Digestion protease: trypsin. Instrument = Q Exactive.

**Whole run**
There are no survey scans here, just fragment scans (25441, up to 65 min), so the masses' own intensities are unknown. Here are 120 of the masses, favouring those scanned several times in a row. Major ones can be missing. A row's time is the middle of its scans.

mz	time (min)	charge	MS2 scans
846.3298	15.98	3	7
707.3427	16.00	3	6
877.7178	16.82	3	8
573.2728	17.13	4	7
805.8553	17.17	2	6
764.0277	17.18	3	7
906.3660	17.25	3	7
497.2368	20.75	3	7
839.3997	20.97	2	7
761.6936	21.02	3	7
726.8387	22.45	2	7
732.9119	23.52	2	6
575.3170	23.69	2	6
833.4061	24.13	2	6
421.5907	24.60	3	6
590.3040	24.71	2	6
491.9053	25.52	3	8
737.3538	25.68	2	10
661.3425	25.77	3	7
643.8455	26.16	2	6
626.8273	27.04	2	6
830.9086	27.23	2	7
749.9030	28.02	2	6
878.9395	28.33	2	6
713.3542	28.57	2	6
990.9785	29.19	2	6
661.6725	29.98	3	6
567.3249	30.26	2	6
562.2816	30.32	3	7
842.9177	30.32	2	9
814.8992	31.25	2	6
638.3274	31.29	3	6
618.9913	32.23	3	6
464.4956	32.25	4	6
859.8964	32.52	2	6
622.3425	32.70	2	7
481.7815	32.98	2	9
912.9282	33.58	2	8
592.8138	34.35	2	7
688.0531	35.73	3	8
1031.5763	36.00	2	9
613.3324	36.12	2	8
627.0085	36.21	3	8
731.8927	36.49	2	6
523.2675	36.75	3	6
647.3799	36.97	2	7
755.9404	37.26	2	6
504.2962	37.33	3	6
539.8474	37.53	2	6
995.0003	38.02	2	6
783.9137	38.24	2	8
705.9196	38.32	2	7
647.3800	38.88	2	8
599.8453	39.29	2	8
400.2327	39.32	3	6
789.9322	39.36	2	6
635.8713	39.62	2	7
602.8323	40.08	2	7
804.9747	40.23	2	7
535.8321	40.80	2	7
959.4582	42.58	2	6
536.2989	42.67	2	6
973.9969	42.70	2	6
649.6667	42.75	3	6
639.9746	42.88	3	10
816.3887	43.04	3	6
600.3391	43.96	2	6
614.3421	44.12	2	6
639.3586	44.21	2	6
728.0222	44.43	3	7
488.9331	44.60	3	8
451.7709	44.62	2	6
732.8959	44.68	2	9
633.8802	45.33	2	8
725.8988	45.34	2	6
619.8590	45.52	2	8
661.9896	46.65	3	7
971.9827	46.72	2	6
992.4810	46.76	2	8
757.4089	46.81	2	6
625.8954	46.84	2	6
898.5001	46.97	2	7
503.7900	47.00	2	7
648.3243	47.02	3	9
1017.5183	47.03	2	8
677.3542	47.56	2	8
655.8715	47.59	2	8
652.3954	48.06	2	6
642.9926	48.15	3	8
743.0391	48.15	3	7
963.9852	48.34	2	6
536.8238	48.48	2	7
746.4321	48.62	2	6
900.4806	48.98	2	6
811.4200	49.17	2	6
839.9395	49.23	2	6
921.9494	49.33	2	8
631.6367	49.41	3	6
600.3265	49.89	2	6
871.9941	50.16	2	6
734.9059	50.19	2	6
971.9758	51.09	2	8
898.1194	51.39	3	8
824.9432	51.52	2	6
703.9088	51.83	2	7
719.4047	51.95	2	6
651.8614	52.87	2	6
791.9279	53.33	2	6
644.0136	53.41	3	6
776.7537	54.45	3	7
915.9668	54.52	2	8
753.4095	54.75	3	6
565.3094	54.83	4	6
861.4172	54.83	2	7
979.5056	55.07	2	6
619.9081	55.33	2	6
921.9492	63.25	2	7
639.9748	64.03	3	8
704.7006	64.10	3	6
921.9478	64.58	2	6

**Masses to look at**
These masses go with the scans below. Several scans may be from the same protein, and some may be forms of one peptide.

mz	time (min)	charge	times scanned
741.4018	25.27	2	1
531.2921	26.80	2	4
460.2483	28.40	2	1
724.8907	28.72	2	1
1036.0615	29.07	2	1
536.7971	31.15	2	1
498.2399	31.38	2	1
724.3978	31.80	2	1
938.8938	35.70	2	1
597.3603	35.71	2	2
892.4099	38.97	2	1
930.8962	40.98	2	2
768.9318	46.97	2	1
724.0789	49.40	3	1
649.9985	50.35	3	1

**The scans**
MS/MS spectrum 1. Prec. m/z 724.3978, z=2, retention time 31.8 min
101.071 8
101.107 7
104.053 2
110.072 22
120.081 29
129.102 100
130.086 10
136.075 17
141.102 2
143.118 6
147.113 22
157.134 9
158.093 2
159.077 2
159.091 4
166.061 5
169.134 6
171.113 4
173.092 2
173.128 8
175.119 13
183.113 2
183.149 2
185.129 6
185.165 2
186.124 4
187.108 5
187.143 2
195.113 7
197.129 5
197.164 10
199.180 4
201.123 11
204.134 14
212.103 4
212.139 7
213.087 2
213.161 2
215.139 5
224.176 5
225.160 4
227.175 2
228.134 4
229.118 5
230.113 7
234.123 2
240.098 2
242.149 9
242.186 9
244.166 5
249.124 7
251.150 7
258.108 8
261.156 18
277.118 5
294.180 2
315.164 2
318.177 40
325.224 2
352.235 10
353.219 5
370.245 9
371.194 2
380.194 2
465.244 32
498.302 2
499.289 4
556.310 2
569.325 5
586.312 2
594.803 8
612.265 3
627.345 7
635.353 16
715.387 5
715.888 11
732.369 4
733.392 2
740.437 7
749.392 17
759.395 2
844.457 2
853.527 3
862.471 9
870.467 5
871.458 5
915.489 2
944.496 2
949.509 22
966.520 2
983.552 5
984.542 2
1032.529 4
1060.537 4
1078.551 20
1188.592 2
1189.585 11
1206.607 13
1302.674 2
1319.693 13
Proposed peptide: KLQESLNGLFGGGK
Posterior probability: 0.99
Peak labels: immonium Q at 101.071; a1 at 101.107; immonium F at 120.081; y1-H2O at 129.102; y1-NH3 at 130.086; int. GL-CO at 143.118; y1 at 147.113; int. GL at 171.113; int. SL-CO at 173.128; int. SL-H2O at 183.113; y2-H2O at 186.124; y2-NH3 at 187.108; int. SL at 201.123; y2 at 204.134; b2-H2O at 224.176; b2-NH3 at 225.160; int. LN at 228.134; int. QE-CO at 230.113; int. QE-H2O at 240.098; int. LQ at 242.149; b2 at 242.186; int. QE at 258.108; y3 at 261.156; int. SLN at 315.164; y4 at 318.177; b3-H2O at 352.235; b3-NH3 at 353.219; b3 at 370.245; int. LQE at 371.194; y5 at 465.244; b4 at 499.289; y12-H2O++ at 594.803; y7 at 635.353; precursor-H2O++ at 715.387; precursor-NH3++ at 715.888; y8-NH3 at 732.369; y8 at 749.392; y9 at 862.471; b8 at 870.467; y10 at 949.509; b9-NH3 at 966.520; b9 at 983.552; y11-H2O at 1060.537; y11 at 1078.551; y12-H2O at 1188.592; y12-NH3 at 1189.585; y12 at 1206.607; y13-NH3 at 1302.674; y13 at 1319.693

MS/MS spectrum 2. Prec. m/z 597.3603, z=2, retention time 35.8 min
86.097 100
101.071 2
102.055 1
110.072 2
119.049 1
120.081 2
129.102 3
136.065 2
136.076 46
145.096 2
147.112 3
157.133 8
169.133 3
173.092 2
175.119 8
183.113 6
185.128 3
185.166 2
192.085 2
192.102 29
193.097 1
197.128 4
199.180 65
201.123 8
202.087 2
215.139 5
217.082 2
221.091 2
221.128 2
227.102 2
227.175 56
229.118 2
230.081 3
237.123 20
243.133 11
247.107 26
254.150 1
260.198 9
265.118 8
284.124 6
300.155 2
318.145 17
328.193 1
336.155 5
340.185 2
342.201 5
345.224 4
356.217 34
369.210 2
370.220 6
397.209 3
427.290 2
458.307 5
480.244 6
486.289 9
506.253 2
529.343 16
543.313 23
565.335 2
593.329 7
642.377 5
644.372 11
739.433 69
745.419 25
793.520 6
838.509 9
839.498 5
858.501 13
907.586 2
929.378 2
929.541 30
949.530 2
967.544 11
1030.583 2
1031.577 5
Proposed peptide: ILEVPVGPELK
Posterior probability: 0.99
Peak labels: immonium L/I at 86.097; immonium E at 102.055; y1-H2O at 129.102; y1 at 147.112; int. VP-CO at 169.133; int. VP at 197.128; a2 at 199.180; int. EV-CO at 201.123; int. LE-CO at 215.139; int. PE at 227.102; b2 at 227.175; int. EV at 229.118; int. LE at 243.133; int. PVG at 254.150; y2 at 260.198; int. GPE at 284.124; int. PEL at 340.185; int. LEV at 342.201; b3 at 356.217; y7++ at 370.220; int. GPEL at 397.209; int. PVGPE at 480.244; y4 at 486.289; y5 at 543.313; int. PVGPEL at 593.329; y6 at 642.377; y7 at 739.433; y8 at 838.509; y9-H2O at 949.530; y9 at 967.544

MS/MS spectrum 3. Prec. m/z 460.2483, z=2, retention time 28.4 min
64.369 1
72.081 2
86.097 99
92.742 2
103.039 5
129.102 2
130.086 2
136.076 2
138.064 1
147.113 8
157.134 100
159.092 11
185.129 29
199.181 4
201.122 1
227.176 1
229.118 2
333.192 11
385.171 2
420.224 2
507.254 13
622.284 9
Proposed peptide: ALLDSSWK
Posterior probability: 0.99
Peak labels: immonium L/I at 86.097; y1-H2O at 129.102; y1-NH3 at 130.086; y1 at 147.113; a2 at 157.134; immonium W at 159.092; b2 at 185.129; int. LL-CO at 199.181; int. LD-CO at 201.122; int. LL at 227.176; int. LD at 229.118; y2 at 333.192; y3 at 420.224; y4 at 507.254; y5 at 622.284

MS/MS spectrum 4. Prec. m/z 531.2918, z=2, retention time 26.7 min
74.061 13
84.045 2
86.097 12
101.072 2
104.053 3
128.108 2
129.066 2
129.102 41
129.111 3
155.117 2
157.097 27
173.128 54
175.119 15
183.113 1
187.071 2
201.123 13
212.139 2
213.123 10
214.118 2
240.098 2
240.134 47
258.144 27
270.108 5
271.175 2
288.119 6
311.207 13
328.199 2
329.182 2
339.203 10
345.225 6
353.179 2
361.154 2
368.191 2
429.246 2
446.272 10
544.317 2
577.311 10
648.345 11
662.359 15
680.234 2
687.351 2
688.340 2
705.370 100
Proposed peptide: GVTVGAMTGLR
Posterior probability: 0.99
Peak labels: immonium T at 74.061; immonium L/I at 86.097; int. GA-CO at 101.072; immonium M at 104.053; int. GA at 129.066; a2 at 129.102; b2 at 157.097; int. VT-CO at 173.128; y1 at 175.119; int. VT-H2O at 183.113; int. VT at 201.123; b3-H2O at 240.134; b3 at 258.144; y2-NH3 at 271.175; y3-NH3 at 328.199; int. TVGA at 329.182; b4-H2O at 339.203; y3 at 345.225; int. GAMT at 361.154; y4-NH3 at 429.246; y4 at 446.272; y5 at 577.311; y6 at 648.345; y7-NH3 at 688.340; y7 at 705.370

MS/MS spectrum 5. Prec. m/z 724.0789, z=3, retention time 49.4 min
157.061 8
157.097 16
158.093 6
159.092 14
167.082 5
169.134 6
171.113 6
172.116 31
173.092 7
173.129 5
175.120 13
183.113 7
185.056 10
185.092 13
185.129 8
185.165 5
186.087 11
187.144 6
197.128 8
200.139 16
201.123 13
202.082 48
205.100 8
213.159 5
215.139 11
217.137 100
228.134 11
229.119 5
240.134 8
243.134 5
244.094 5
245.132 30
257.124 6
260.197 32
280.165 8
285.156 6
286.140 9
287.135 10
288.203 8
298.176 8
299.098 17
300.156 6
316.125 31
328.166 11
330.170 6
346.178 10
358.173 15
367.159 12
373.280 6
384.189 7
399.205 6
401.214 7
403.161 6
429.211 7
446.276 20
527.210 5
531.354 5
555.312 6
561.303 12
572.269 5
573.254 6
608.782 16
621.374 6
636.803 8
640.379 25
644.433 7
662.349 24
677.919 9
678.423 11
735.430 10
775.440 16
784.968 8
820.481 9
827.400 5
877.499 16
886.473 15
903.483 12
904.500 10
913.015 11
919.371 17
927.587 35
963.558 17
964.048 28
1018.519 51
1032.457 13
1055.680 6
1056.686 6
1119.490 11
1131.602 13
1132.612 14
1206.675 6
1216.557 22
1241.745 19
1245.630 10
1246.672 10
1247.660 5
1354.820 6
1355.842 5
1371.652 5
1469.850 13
Proposed peptide: MLTANAVDLGEKPSVLSAILK
Posterior probability: 0.99
Peak labels: y3++ at 187.144; a2 at 217.137; b2 at 245.132; int. ANA at 257.124; y2 at 260.197; int. NAV at 285.156; int. AVD at 286.140; int. TAN at 287.135; int. LGE at 300.156; b3-H2O at 328.166; b3 at 346.178; int. TANA at 358.173; y3 at 373.280; b4-H2O at 399.205; y5 at 531.354; int. PSVLSA at 555.312; y12++ at 621.374; y6 at 644.433; y13++ at 677.919; y13++ M+1 at 678.423; y14++ at 735.430; y15++ at 784.968; y16++ at 820.481; y17++ at 877.499; y18-NH3++ at 904.500; y18++ at 913.015; y9 at 927.587; y19++ at 963.558; y10 at 1055.680; y10 M+1 at 1056.686; y12 at 1241.745; y13 at 1354.820; y14 at 1469.850

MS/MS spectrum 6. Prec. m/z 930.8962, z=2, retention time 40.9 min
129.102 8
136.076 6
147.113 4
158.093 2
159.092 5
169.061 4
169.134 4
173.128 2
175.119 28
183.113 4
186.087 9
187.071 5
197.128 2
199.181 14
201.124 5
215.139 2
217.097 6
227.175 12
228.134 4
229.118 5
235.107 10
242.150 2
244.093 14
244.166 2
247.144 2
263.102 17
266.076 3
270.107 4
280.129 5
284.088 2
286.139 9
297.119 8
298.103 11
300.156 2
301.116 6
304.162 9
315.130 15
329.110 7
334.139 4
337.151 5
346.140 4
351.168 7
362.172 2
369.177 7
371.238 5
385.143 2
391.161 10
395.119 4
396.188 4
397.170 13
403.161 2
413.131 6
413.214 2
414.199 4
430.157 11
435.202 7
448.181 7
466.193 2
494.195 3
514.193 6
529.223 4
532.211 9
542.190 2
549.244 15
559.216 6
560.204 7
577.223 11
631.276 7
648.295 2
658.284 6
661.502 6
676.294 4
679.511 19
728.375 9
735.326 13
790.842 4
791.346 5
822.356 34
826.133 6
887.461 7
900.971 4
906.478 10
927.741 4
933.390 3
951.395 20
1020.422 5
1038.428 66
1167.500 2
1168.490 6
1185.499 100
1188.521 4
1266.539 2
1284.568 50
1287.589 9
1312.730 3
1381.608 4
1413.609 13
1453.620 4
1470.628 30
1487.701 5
Proposed peptide: FDQGEVFSESWNMER
Posterior probability: 0.99
Peak labels: y1-NH3 at 158.093; immonium W at 159.092; int. GE-H2O at 169.061; y1 at 175.119; int. QG at 186.087; int. GE at 187.071; int. EV-CO at 201.124; int. EV at 229.118; a2 at 235.107; int. DQ at 244.093; int. VF at 247.144; b2 at 263.102; int. GEV at 286.139; int. QGE-H2O at 297.119; int. DQG at 301.116; y2 at 304.162; int. QGE at 315.130; b3 at 391.161; int. ESW at 403.161; int. QGEV at 414.199; int. DQGE at 430.157; y3 at 435.202; b4 at 448.181; y4 at 549.244; b5-H2O at 559.216; b5-NH3 at 560.204; b5 at 577.223; a6 at 648.295; b6-H2O at 658.284; b6 at 676.294; y5 at 735.326; y13-H2O++ at 790.842; y13-H2O++ M+1 at 791.346; y6 at 822.356; y7-H2O at 933.390; y7 at 951.395; y8-H2O at 1020.422; y8 at 1038.428; y9-H2O at 1167.500; y9 at 1185.499; y10 at 1284.568; y11 at 1413.609; y12 at 1470.628

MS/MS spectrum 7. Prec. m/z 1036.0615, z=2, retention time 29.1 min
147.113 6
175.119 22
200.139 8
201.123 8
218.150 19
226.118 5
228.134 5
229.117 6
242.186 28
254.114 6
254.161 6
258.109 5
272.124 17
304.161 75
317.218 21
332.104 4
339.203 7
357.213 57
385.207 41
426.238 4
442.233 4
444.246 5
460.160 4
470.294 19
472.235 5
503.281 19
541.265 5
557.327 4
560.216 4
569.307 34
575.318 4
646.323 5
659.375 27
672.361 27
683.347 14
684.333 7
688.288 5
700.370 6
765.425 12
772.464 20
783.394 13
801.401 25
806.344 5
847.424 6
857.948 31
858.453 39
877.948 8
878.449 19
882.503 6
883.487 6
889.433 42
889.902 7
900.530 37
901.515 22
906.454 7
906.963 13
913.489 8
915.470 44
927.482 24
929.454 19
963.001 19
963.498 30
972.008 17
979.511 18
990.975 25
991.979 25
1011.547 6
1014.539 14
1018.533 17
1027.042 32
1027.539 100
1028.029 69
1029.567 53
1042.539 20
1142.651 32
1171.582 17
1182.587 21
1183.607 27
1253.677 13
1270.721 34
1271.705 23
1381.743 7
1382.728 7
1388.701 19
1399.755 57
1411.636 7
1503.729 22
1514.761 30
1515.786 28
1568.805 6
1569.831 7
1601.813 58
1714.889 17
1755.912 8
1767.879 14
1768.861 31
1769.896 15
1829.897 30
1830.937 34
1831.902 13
Proposed peptide: IKDLSDEQIEQLRGEVAK
Posterior probability: 0.90
Peak labels: y1 at 147.113; y2-H2O at 200.139; y2-NH3 at 201.123; y2 at 218.150; int. DL at 229.117; b2 at 242.186; int. EQ at 258.109; y3 at 317.218; b3-H2O at 339.203; b3 at 357.213; int. KDLS at 444.246; b4 at 470.294; y5 at 503.281; b5 at 557.327; y6 at 659.375; b6 at 672.361; y12++ at 700.370; y7 at 772.464; b7-H2O at 783.394; b7 at 801.401; y15++ at 857.948; y15++ M+1 at 858.453; b15++ at 877.948; y8-H2O at 882.503; y8-NH3 at 883.487; y8 at 900.530; y16-H2O++ at 906.454; y16-NH3++ at 906.963; y16++ at 915.470; b16++ at 927.482; b8 at 929.454; b17++ at 963.001; b17++ M+1 at 963.498; y17++ at 979.511; y9-H2O at 1011.547; a9 at 1014.539; precursor-H2O++ at 1027.042; precursor-NH3++ at 1027.539; y9 at 1029.567; b9 at 1042.539; y10 at 1142.651; b10 at 1171.582; y11-NH3 at 1253.677; y11 at 1270.721; y12-H2O at 1381.743; y12-NH3 at 1382.728; y12 at 1399.755; y13 at 1514.761; b13 at 1568.805; y14 at 1601.813; y15 at 1714.889; y16 at 1829.897

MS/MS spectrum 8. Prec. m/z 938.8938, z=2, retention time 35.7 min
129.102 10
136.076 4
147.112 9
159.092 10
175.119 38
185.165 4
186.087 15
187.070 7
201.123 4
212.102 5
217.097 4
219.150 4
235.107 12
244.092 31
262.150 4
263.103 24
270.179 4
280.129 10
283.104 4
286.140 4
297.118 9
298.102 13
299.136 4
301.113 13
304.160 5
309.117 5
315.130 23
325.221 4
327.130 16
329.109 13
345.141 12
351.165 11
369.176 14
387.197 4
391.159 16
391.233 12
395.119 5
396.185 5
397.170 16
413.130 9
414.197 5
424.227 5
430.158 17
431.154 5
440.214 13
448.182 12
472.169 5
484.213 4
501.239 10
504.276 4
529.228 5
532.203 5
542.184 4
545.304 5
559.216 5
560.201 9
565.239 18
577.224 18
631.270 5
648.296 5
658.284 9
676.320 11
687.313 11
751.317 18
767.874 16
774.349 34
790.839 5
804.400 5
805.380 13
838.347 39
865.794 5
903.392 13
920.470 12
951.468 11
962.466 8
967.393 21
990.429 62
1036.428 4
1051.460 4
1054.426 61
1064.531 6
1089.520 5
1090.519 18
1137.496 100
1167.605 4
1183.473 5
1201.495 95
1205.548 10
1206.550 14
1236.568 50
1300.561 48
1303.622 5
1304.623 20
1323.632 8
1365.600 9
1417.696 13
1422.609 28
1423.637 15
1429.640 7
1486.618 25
Relative to scan 6, this peptide measures about 16.00 Da heavier. The peaks in common include scan 6's b2, b3, b4, b5, y1 and y2. Moved by the same mass: that scan's y4 to 565.239, y5 to 751.317, y6 to 838.347, y7 to 967.393, y8 to 1054.426.
Proposed peptide: FDQGEVFSESWNM(ox)ER
Posterior probability: 0.99
Peak labels: immonium W at 159.092; y1 at 175.119; a2 at 235.107; b2 at 263.103; int. GEV at 286.140; int. QGE-H2O at 297.118; int. DQG at 301.113; y2 at 304.160; int. QGE at 315.130; y3-CH4SO at 387.197; b3 at 391.159; int. QGEV at 414.197; int. DQGE at 430.158; b4-NH3 at 431.154; b4 at 448.182; y4-CH4SO at 501.239; b5-H2O at 559.216; b5-NH3 at 560.201; y4 at 565.239; b5 at 577.224; b6-H2O at 658.284; y5 at 751.317; y6-CH4SO at 774.349; y6 at 838.347; y7-CH4SO at 903.392; y7 at 967.393; y8-CH4SO at 990.429; y8 at 1054.426; y9-CH4SO at 1137.496; y9-H2O at 1183.473; y9 at 1201.495; y10-CH4SO at 1236.568; y10 at 1300.561; y11-CH4SO at 1365.600; y12 at 1486.618

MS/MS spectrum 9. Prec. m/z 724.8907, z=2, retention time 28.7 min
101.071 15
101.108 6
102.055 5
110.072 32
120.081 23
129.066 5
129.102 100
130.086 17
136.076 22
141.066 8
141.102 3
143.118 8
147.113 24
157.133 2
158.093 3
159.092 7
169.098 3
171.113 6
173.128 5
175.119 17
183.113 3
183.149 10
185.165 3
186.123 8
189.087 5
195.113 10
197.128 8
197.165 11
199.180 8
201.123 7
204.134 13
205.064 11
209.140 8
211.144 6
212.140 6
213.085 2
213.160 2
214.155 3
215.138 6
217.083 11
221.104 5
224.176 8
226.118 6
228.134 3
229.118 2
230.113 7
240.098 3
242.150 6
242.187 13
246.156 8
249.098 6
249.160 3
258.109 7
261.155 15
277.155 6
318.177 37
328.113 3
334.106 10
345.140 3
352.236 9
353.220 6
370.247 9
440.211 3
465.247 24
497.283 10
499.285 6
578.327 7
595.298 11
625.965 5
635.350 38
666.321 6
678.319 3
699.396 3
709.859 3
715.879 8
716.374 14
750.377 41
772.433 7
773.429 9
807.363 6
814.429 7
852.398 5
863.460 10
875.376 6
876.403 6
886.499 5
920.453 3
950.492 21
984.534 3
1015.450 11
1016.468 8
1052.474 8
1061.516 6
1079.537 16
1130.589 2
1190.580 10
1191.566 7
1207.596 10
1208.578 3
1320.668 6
Against scan 1, the neutral mass is about 0.99 Da heavier. The peaks in common include that scan's b3, b4, y1, y2, y3, y4, y5 and y7. Moved by the same mass: that scan's b9 to 984.534, y8 to 750.377, y9 to 863.460, y10 to 950.492, y11 to 1079.537.
Proposed peptide: KLQESLN(deam)GLFGGGK
Posterior probability: 0.99
Peak labels: immonium Q at 101.071; a1 at 101.108; immonium E at 102.055; immonium F at 120.081; y1-H2O at 129.102; y1-NH3 at 130.086; int. GL-CO at 143.118; y1 at 147.113; int. GL at 171.113; int. SL-CO at 173.128; int. SL-H2O at 183.113; y2-H2O at 186.123; int. ES-CO at 189.087; int. SL at 201.123; y2 at 204.134; int. LQ-CO at 214.155; int. ES at 217.083; b2-H2O at 224.176; int. LN(deam) at 229.118; int. QE-CO at 230.113; int. QE-H2O at 240.098; int. LQ at 242.150; b2 at 242.187; int. QE at 258.109; y3 at 261.155; y4 at 318.177; int. QES at 345.140; b3-H2O at 352.236; b3-NH3 at 353.220; b3 at 370.247; y5 at 465.247; b4 at 499.285; y6 at 578.327; y12-H2O++ at 595.298; y7 at 635.350; b6 at 699.396; precursor-H2O++ at 715.879; precursor-NH3++ at 716.374; y8 at 750.377; b7 at 814.429; y9 at 863.460; y10 at 950.492; b9 at 984.534; y11-H2O at 1061.516; y11 at 1079.537; y12 at 1207.596; y13 at 1320.668

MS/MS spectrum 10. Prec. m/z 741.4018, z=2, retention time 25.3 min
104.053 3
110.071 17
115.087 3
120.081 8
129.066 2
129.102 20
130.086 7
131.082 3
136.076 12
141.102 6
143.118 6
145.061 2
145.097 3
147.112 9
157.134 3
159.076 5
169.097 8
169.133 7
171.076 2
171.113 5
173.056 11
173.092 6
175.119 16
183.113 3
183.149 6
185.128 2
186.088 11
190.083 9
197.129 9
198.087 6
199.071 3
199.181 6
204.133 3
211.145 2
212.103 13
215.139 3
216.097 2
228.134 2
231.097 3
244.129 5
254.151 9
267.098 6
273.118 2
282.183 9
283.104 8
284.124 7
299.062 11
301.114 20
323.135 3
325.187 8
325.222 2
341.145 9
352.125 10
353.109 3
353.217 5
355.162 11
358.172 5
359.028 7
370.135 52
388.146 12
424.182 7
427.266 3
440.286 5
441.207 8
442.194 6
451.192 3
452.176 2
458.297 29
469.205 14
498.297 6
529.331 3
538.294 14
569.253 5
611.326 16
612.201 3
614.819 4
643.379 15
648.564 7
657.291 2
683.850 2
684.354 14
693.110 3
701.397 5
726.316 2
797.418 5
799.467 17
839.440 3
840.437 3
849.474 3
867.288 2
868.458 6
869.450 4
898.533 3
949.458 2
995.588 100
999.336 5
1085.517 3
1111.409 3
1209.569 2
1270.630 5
Proposed peptide: DGQSVPVGVGQPTLK
Posterior probability: 0.99
Peak labels: y1-H2O at 129.102; y1-NH3 at 130.086; a2 at 145.061; y1 at 147.112; b2 at 173.056; int. PVG at 254.151; a3 at 273.118; b3-H2O at 283.104; b3 at 301.114; int. VPVG at 353.217; b4-H2O at 370.135; b4 at 388.146; y4-H2O at 440.286; y4 at 458.297; b5-H2O at 469.205; y10++ at 498.297; y6 at 643.379; y8 at 799.467; y9 at 898.533; y10 at 995.588

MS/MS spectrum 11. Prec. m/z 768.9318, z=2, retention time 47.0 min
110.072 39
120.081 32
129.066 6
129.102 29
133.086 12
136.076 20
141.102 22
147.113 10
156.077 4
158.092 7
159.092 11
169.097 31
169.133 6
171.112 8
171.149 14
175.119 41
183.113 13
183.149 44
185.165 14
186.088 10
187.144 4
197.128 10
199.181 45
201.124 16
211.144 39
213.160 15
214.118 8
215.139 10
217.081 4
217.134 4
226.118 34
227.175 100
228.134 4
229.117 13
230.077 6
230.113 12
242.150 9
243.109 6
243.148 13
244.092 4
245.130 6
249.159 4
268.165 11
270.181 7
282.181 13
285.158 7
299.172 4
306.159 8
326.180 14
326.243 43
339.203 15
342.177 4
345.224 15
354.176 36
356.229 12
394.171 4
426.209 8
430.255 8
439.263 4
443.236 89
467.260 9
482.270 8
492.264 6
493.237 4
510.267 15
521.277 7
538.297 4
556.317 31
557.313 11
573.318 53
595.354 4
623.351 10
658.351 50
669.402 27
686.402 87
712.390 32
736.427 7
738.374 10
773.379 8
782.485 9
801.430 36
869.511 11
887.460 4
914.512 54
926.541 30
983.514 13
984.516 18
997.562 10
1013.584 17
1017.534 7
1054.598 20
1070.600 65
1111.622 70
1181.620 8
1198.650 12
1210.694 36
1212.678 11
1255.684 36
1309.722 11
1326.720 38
Proposed peptide: LPAGQGVIDLPGLMR
Posterior probability: 0.99
Peak labels: y1-NH3 at 158.092; y1 at 175.119; a2 at 183.149; b2 at 211.144; int. PAG at 226.118; int. GQG at 243.109; int. LPG at 268.165; int. GVI at 270.181; b3 at 282.181; int. QGV at 285.158; y2 at 306.159; b4 at 339.203; int. GQGV at 342.177; int. PAGQ at 354.176; a5 at 439.263; b5 at 467.260; int. PAGQGV at 510.267; y5 at 573.318; a7 at 595.354; b7 at 623.351; y6 at 686.402; y14++ at 712.390; y7 at 801.430; y8 at 914.512; y9 at 1013.584; y10 at 1070.600; y11 at 1198.650; y12 at 1255.684; y13 at 1326.720

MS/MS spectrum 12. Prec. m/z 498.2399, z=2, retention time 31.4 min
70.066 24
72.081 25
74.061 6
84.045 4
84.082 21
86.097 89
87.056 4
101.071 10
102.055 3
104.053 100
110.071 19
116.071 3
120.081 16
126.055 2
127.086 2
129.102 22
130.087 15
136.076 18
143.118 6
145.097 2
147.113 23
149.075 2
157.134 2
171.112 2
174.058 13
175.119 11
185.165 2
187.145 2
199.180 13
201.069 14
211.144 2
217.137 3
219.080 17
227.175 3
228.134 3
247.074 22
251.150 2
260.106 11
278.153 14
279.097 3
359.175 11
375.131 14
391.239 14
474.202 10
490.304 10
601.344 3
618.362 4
Proposed peptide: MDMQVLMK
Posterior probability: 0.99
Peak labels: immonium V at 72.081; immonium Q-NH3 at 84.045; immonium K-NH3 at 84.082; immonium L/I at 86.097; immonium Q at 101.071; immonium M at 104.053; y1-H2O at 129.102; y1-NH3 at 130.087; y1 at 147.113; a2 at 219.080; int. QV at 228.134; b2 at 247.074; int. MQ at 260.106; y2 at 278.153; int. MQV at 359.175; int. DMQ at 375.131; y3 at 391.239; int. DMQV at 474.202; y4 at 490.304; y5-NH3 at 601.344; y5 at 618.362

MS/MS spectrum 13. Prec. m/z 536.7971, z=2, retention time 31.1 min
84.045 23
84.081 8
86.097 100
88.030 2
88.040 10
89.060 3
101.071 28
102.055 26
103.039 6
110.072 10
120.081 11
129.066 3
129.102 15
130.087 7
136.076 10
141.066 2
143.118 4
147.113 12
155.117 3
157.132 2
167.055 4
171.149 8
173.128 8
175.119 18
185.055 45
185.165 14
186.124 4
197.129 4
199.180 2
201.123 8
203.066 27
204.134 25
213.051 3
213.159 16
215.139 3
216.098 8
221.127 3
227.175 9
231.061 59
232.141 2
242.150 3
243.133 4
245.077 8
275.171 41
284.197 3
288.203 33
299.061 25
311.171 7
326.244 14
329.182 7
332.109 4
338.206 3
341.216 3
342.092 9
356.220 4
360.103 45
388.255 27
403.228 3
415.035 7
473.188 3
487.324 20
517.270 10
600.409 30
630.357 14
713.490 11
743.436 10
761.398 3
Proposed peptide: DDEIIVIAGK
Posterior probability: 0.99
Peak labels: immonium E-H2O at 84.045; immonium K-NH3 at 84.081; immonium L/I at 86.097; a1 at 88.040; int. AG-CO at 101.071; immonium E at 102.055; int. AG at 129.066; y1-H2O at 129.102; y1-NH3 at 130.087; y1 at 147.113; int. IV-CO at 185.165; y2-H2O at 186.124; int. II-CO at 199.180; a2 at 203.066; y2 at 204.134; b2-H2O at 213.051; int. IV at 213.159; int. EI-CO at 215.139; int. II at 227.175; b2 at 231.061; int. IAG at 242.150; int. EI at 243.133; int. DE at 245.077; y3 at 275.171; int. VIA at 284.197; int. IIV at 326.244; a3 at 332.109; int. EII-H2O at 338.206; int. VIAG at 341.216; b3-H2O at 342.092; int. EII at 356.220; b3 at 360.103; y4 at 388.255; b4 at 473.188; y5 at 487.324; y6 at 600.409; y7 at 713.490
Apparently also in the isolation window: LSQLLNDIR (2+, m/z 536.31): y1 at 175.119; b2 at 201.123; y2 at 288.203; b3 at 329.182; y3 at 403.228; y4 at 517.270; y5 at 630.357; y6 at 743.436

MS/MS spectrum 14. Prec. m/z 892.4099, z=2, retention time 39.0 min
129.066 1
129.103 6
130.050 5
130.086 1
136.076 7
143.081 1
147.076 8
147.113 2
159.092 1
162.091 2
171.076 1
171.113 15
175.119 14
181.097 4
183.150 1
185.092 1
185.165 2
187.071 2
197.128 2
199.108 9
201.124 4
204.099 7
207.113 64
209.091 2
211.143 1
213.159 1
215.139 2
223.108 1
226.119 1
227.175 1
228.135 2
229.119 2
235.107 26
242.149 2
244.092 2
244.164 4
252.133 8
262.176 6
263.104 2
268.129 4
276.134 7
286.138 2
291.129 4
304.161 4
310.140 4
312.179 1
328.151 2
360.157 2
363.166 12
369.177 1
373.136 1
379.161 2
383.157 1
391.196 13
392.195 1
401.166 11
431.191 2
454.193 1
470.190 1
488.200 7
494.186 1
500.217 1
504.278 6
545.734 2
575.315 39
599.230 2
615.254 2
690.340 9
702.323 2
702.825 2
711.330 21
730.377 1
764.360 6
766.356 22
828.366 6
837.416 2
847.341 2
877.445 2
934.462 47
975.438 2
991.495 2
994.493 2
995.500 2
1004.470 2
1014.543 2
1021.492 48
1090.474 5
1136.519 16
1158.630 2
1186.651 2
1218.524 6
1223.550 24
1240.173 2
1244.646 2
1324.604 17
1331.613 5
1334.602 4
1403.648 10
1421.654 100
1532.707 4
Proposed peptide: SFQPTSDSPFDALSER
Posterior probability: 0.99
Peak labels: int. PT-CO at 171.113; y1 at 175.119; int. PT-H2O at 181.097; int. SP at 185.092; int. DA at 187.071; int. PT at 199.108; int. LS at 201.124; a2 at 207.113; int. QP at 226.119; b2 at 235.107; int. FD at 263.104; int. PTS-H2O at 268.129; int. FQ at 276.134; int. PTS at 286.138; y2 at 304.161; int. PFD at 360.157; b3 at 363.166; y3 at 391.196; int. PTSD at 401.166; int. PFDA at 431.191; int. PTSDS at 488.200; y4 at 504.278; y5 at 575.315; y6 at 690.340; y13-H2O++ at 702.323; y13-H2O++ M+1 at 702.825; y13++ at 711.330; y14-H2O++ at 766.356; y7 at 837.416; y8 at 934.462; y9-NH3 at 1004.470; y9 at 1021.492; y10 at 1136.519; y11 at 1223.550; y12 at 1324.604; y13-H2O at 1403.648; y13 at 1421.654
Apparently also in the isolation window: THFNDGGVFDQIYSGQ (2+, m/z 892.90): y1 at 147.076; y2 at 204.099; y3 at 291.129; y4 at 454.193; b5 at 615.254; b8 at 828.366; b9 at 975.438; b11 at 1218.524

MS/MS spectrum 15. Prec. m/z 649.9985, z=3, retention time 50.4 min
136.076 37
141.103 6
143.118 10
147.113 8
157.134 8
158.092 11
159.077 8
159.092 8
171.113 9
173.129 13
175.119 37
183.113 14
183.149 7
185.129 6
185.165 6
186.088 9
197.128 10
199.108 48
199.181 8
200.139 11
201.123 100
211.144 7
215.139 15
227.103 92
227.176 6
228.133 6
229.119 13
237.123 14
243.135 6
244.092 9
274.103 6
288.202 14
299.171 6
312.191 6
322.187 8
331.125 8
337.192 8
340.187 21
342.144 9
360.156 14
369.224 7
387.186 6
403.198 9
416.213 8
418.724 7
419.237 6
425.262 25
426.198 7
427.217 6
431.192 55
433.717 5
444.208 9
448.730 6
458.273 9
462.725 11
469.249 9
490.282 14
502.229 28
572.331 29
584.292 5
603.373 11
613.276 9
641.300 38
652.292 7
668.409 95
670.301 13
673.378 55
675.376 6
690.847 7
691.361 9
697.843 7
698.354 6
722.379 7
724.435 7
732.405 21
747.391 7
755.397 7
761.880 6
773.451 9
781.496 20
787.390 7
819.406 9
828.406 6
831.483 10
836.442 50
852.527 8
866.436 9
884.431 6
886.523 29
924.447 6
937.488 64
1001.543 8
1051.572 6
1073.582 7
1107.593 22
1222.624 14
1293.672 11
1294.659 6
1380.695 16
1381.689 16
Proposed peptide: DLPEISADGLTYTFHLR
Posterior probability: 0.99
Peak labels: immonium Y at 136.076; y1-NH3 at 158.092; y1 at 175.119; a2 at 201.123; b2 at 229.119; int. ADG at 244.092; int. SAD at 274.103; y2 at 288.202; int. SADG at 331.125; y5++ at 337.192; int. LPE at 340.187; int. ISAD at 387.186; y6++ at 418.724; y3 at 425.262; int. PEIS at 427.217; y7++ at 469.249; y4 at 572.331; y5 at 673.378; y12++ at 690.847; y13++ at 747.391; y6 at 836.442; y7 at 937.488; y9 at 1107.593; y10 at 1222.624; y12 at 1380.695; y12 M+1 at 1381.689

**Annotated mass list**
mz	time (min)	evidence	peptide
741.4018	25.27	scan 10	DGQSVPVGVGQPTLK
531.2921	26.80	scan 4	GVTVGAMTGLR
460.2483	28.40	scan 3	ALLDSSWK
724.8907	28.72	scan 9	KLQESLN(deam)GLFGGGK
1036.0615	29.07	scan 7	IKDLSDEQIEQLRGEVAK
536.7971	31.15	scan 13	DDEIIVIAGK
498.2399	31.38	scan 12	MDMQVLMK
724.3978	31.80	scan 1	KLQESLNGLFGGGK
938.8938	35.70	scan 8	FDQGEVFSESWNM(ox)ER
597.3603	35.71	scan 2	ILEVPVGPELK
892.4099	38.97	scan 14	SFQPTSDSPFDALSER
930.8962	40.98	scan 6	FDQGEVFSESWNMER
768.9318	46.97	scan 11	LPAGQGVIDLPGLMR
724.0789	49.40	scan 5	MLTANAVDLGEKPSVLSAILK
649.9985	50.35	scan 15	DLPEISADGLTYTFHLR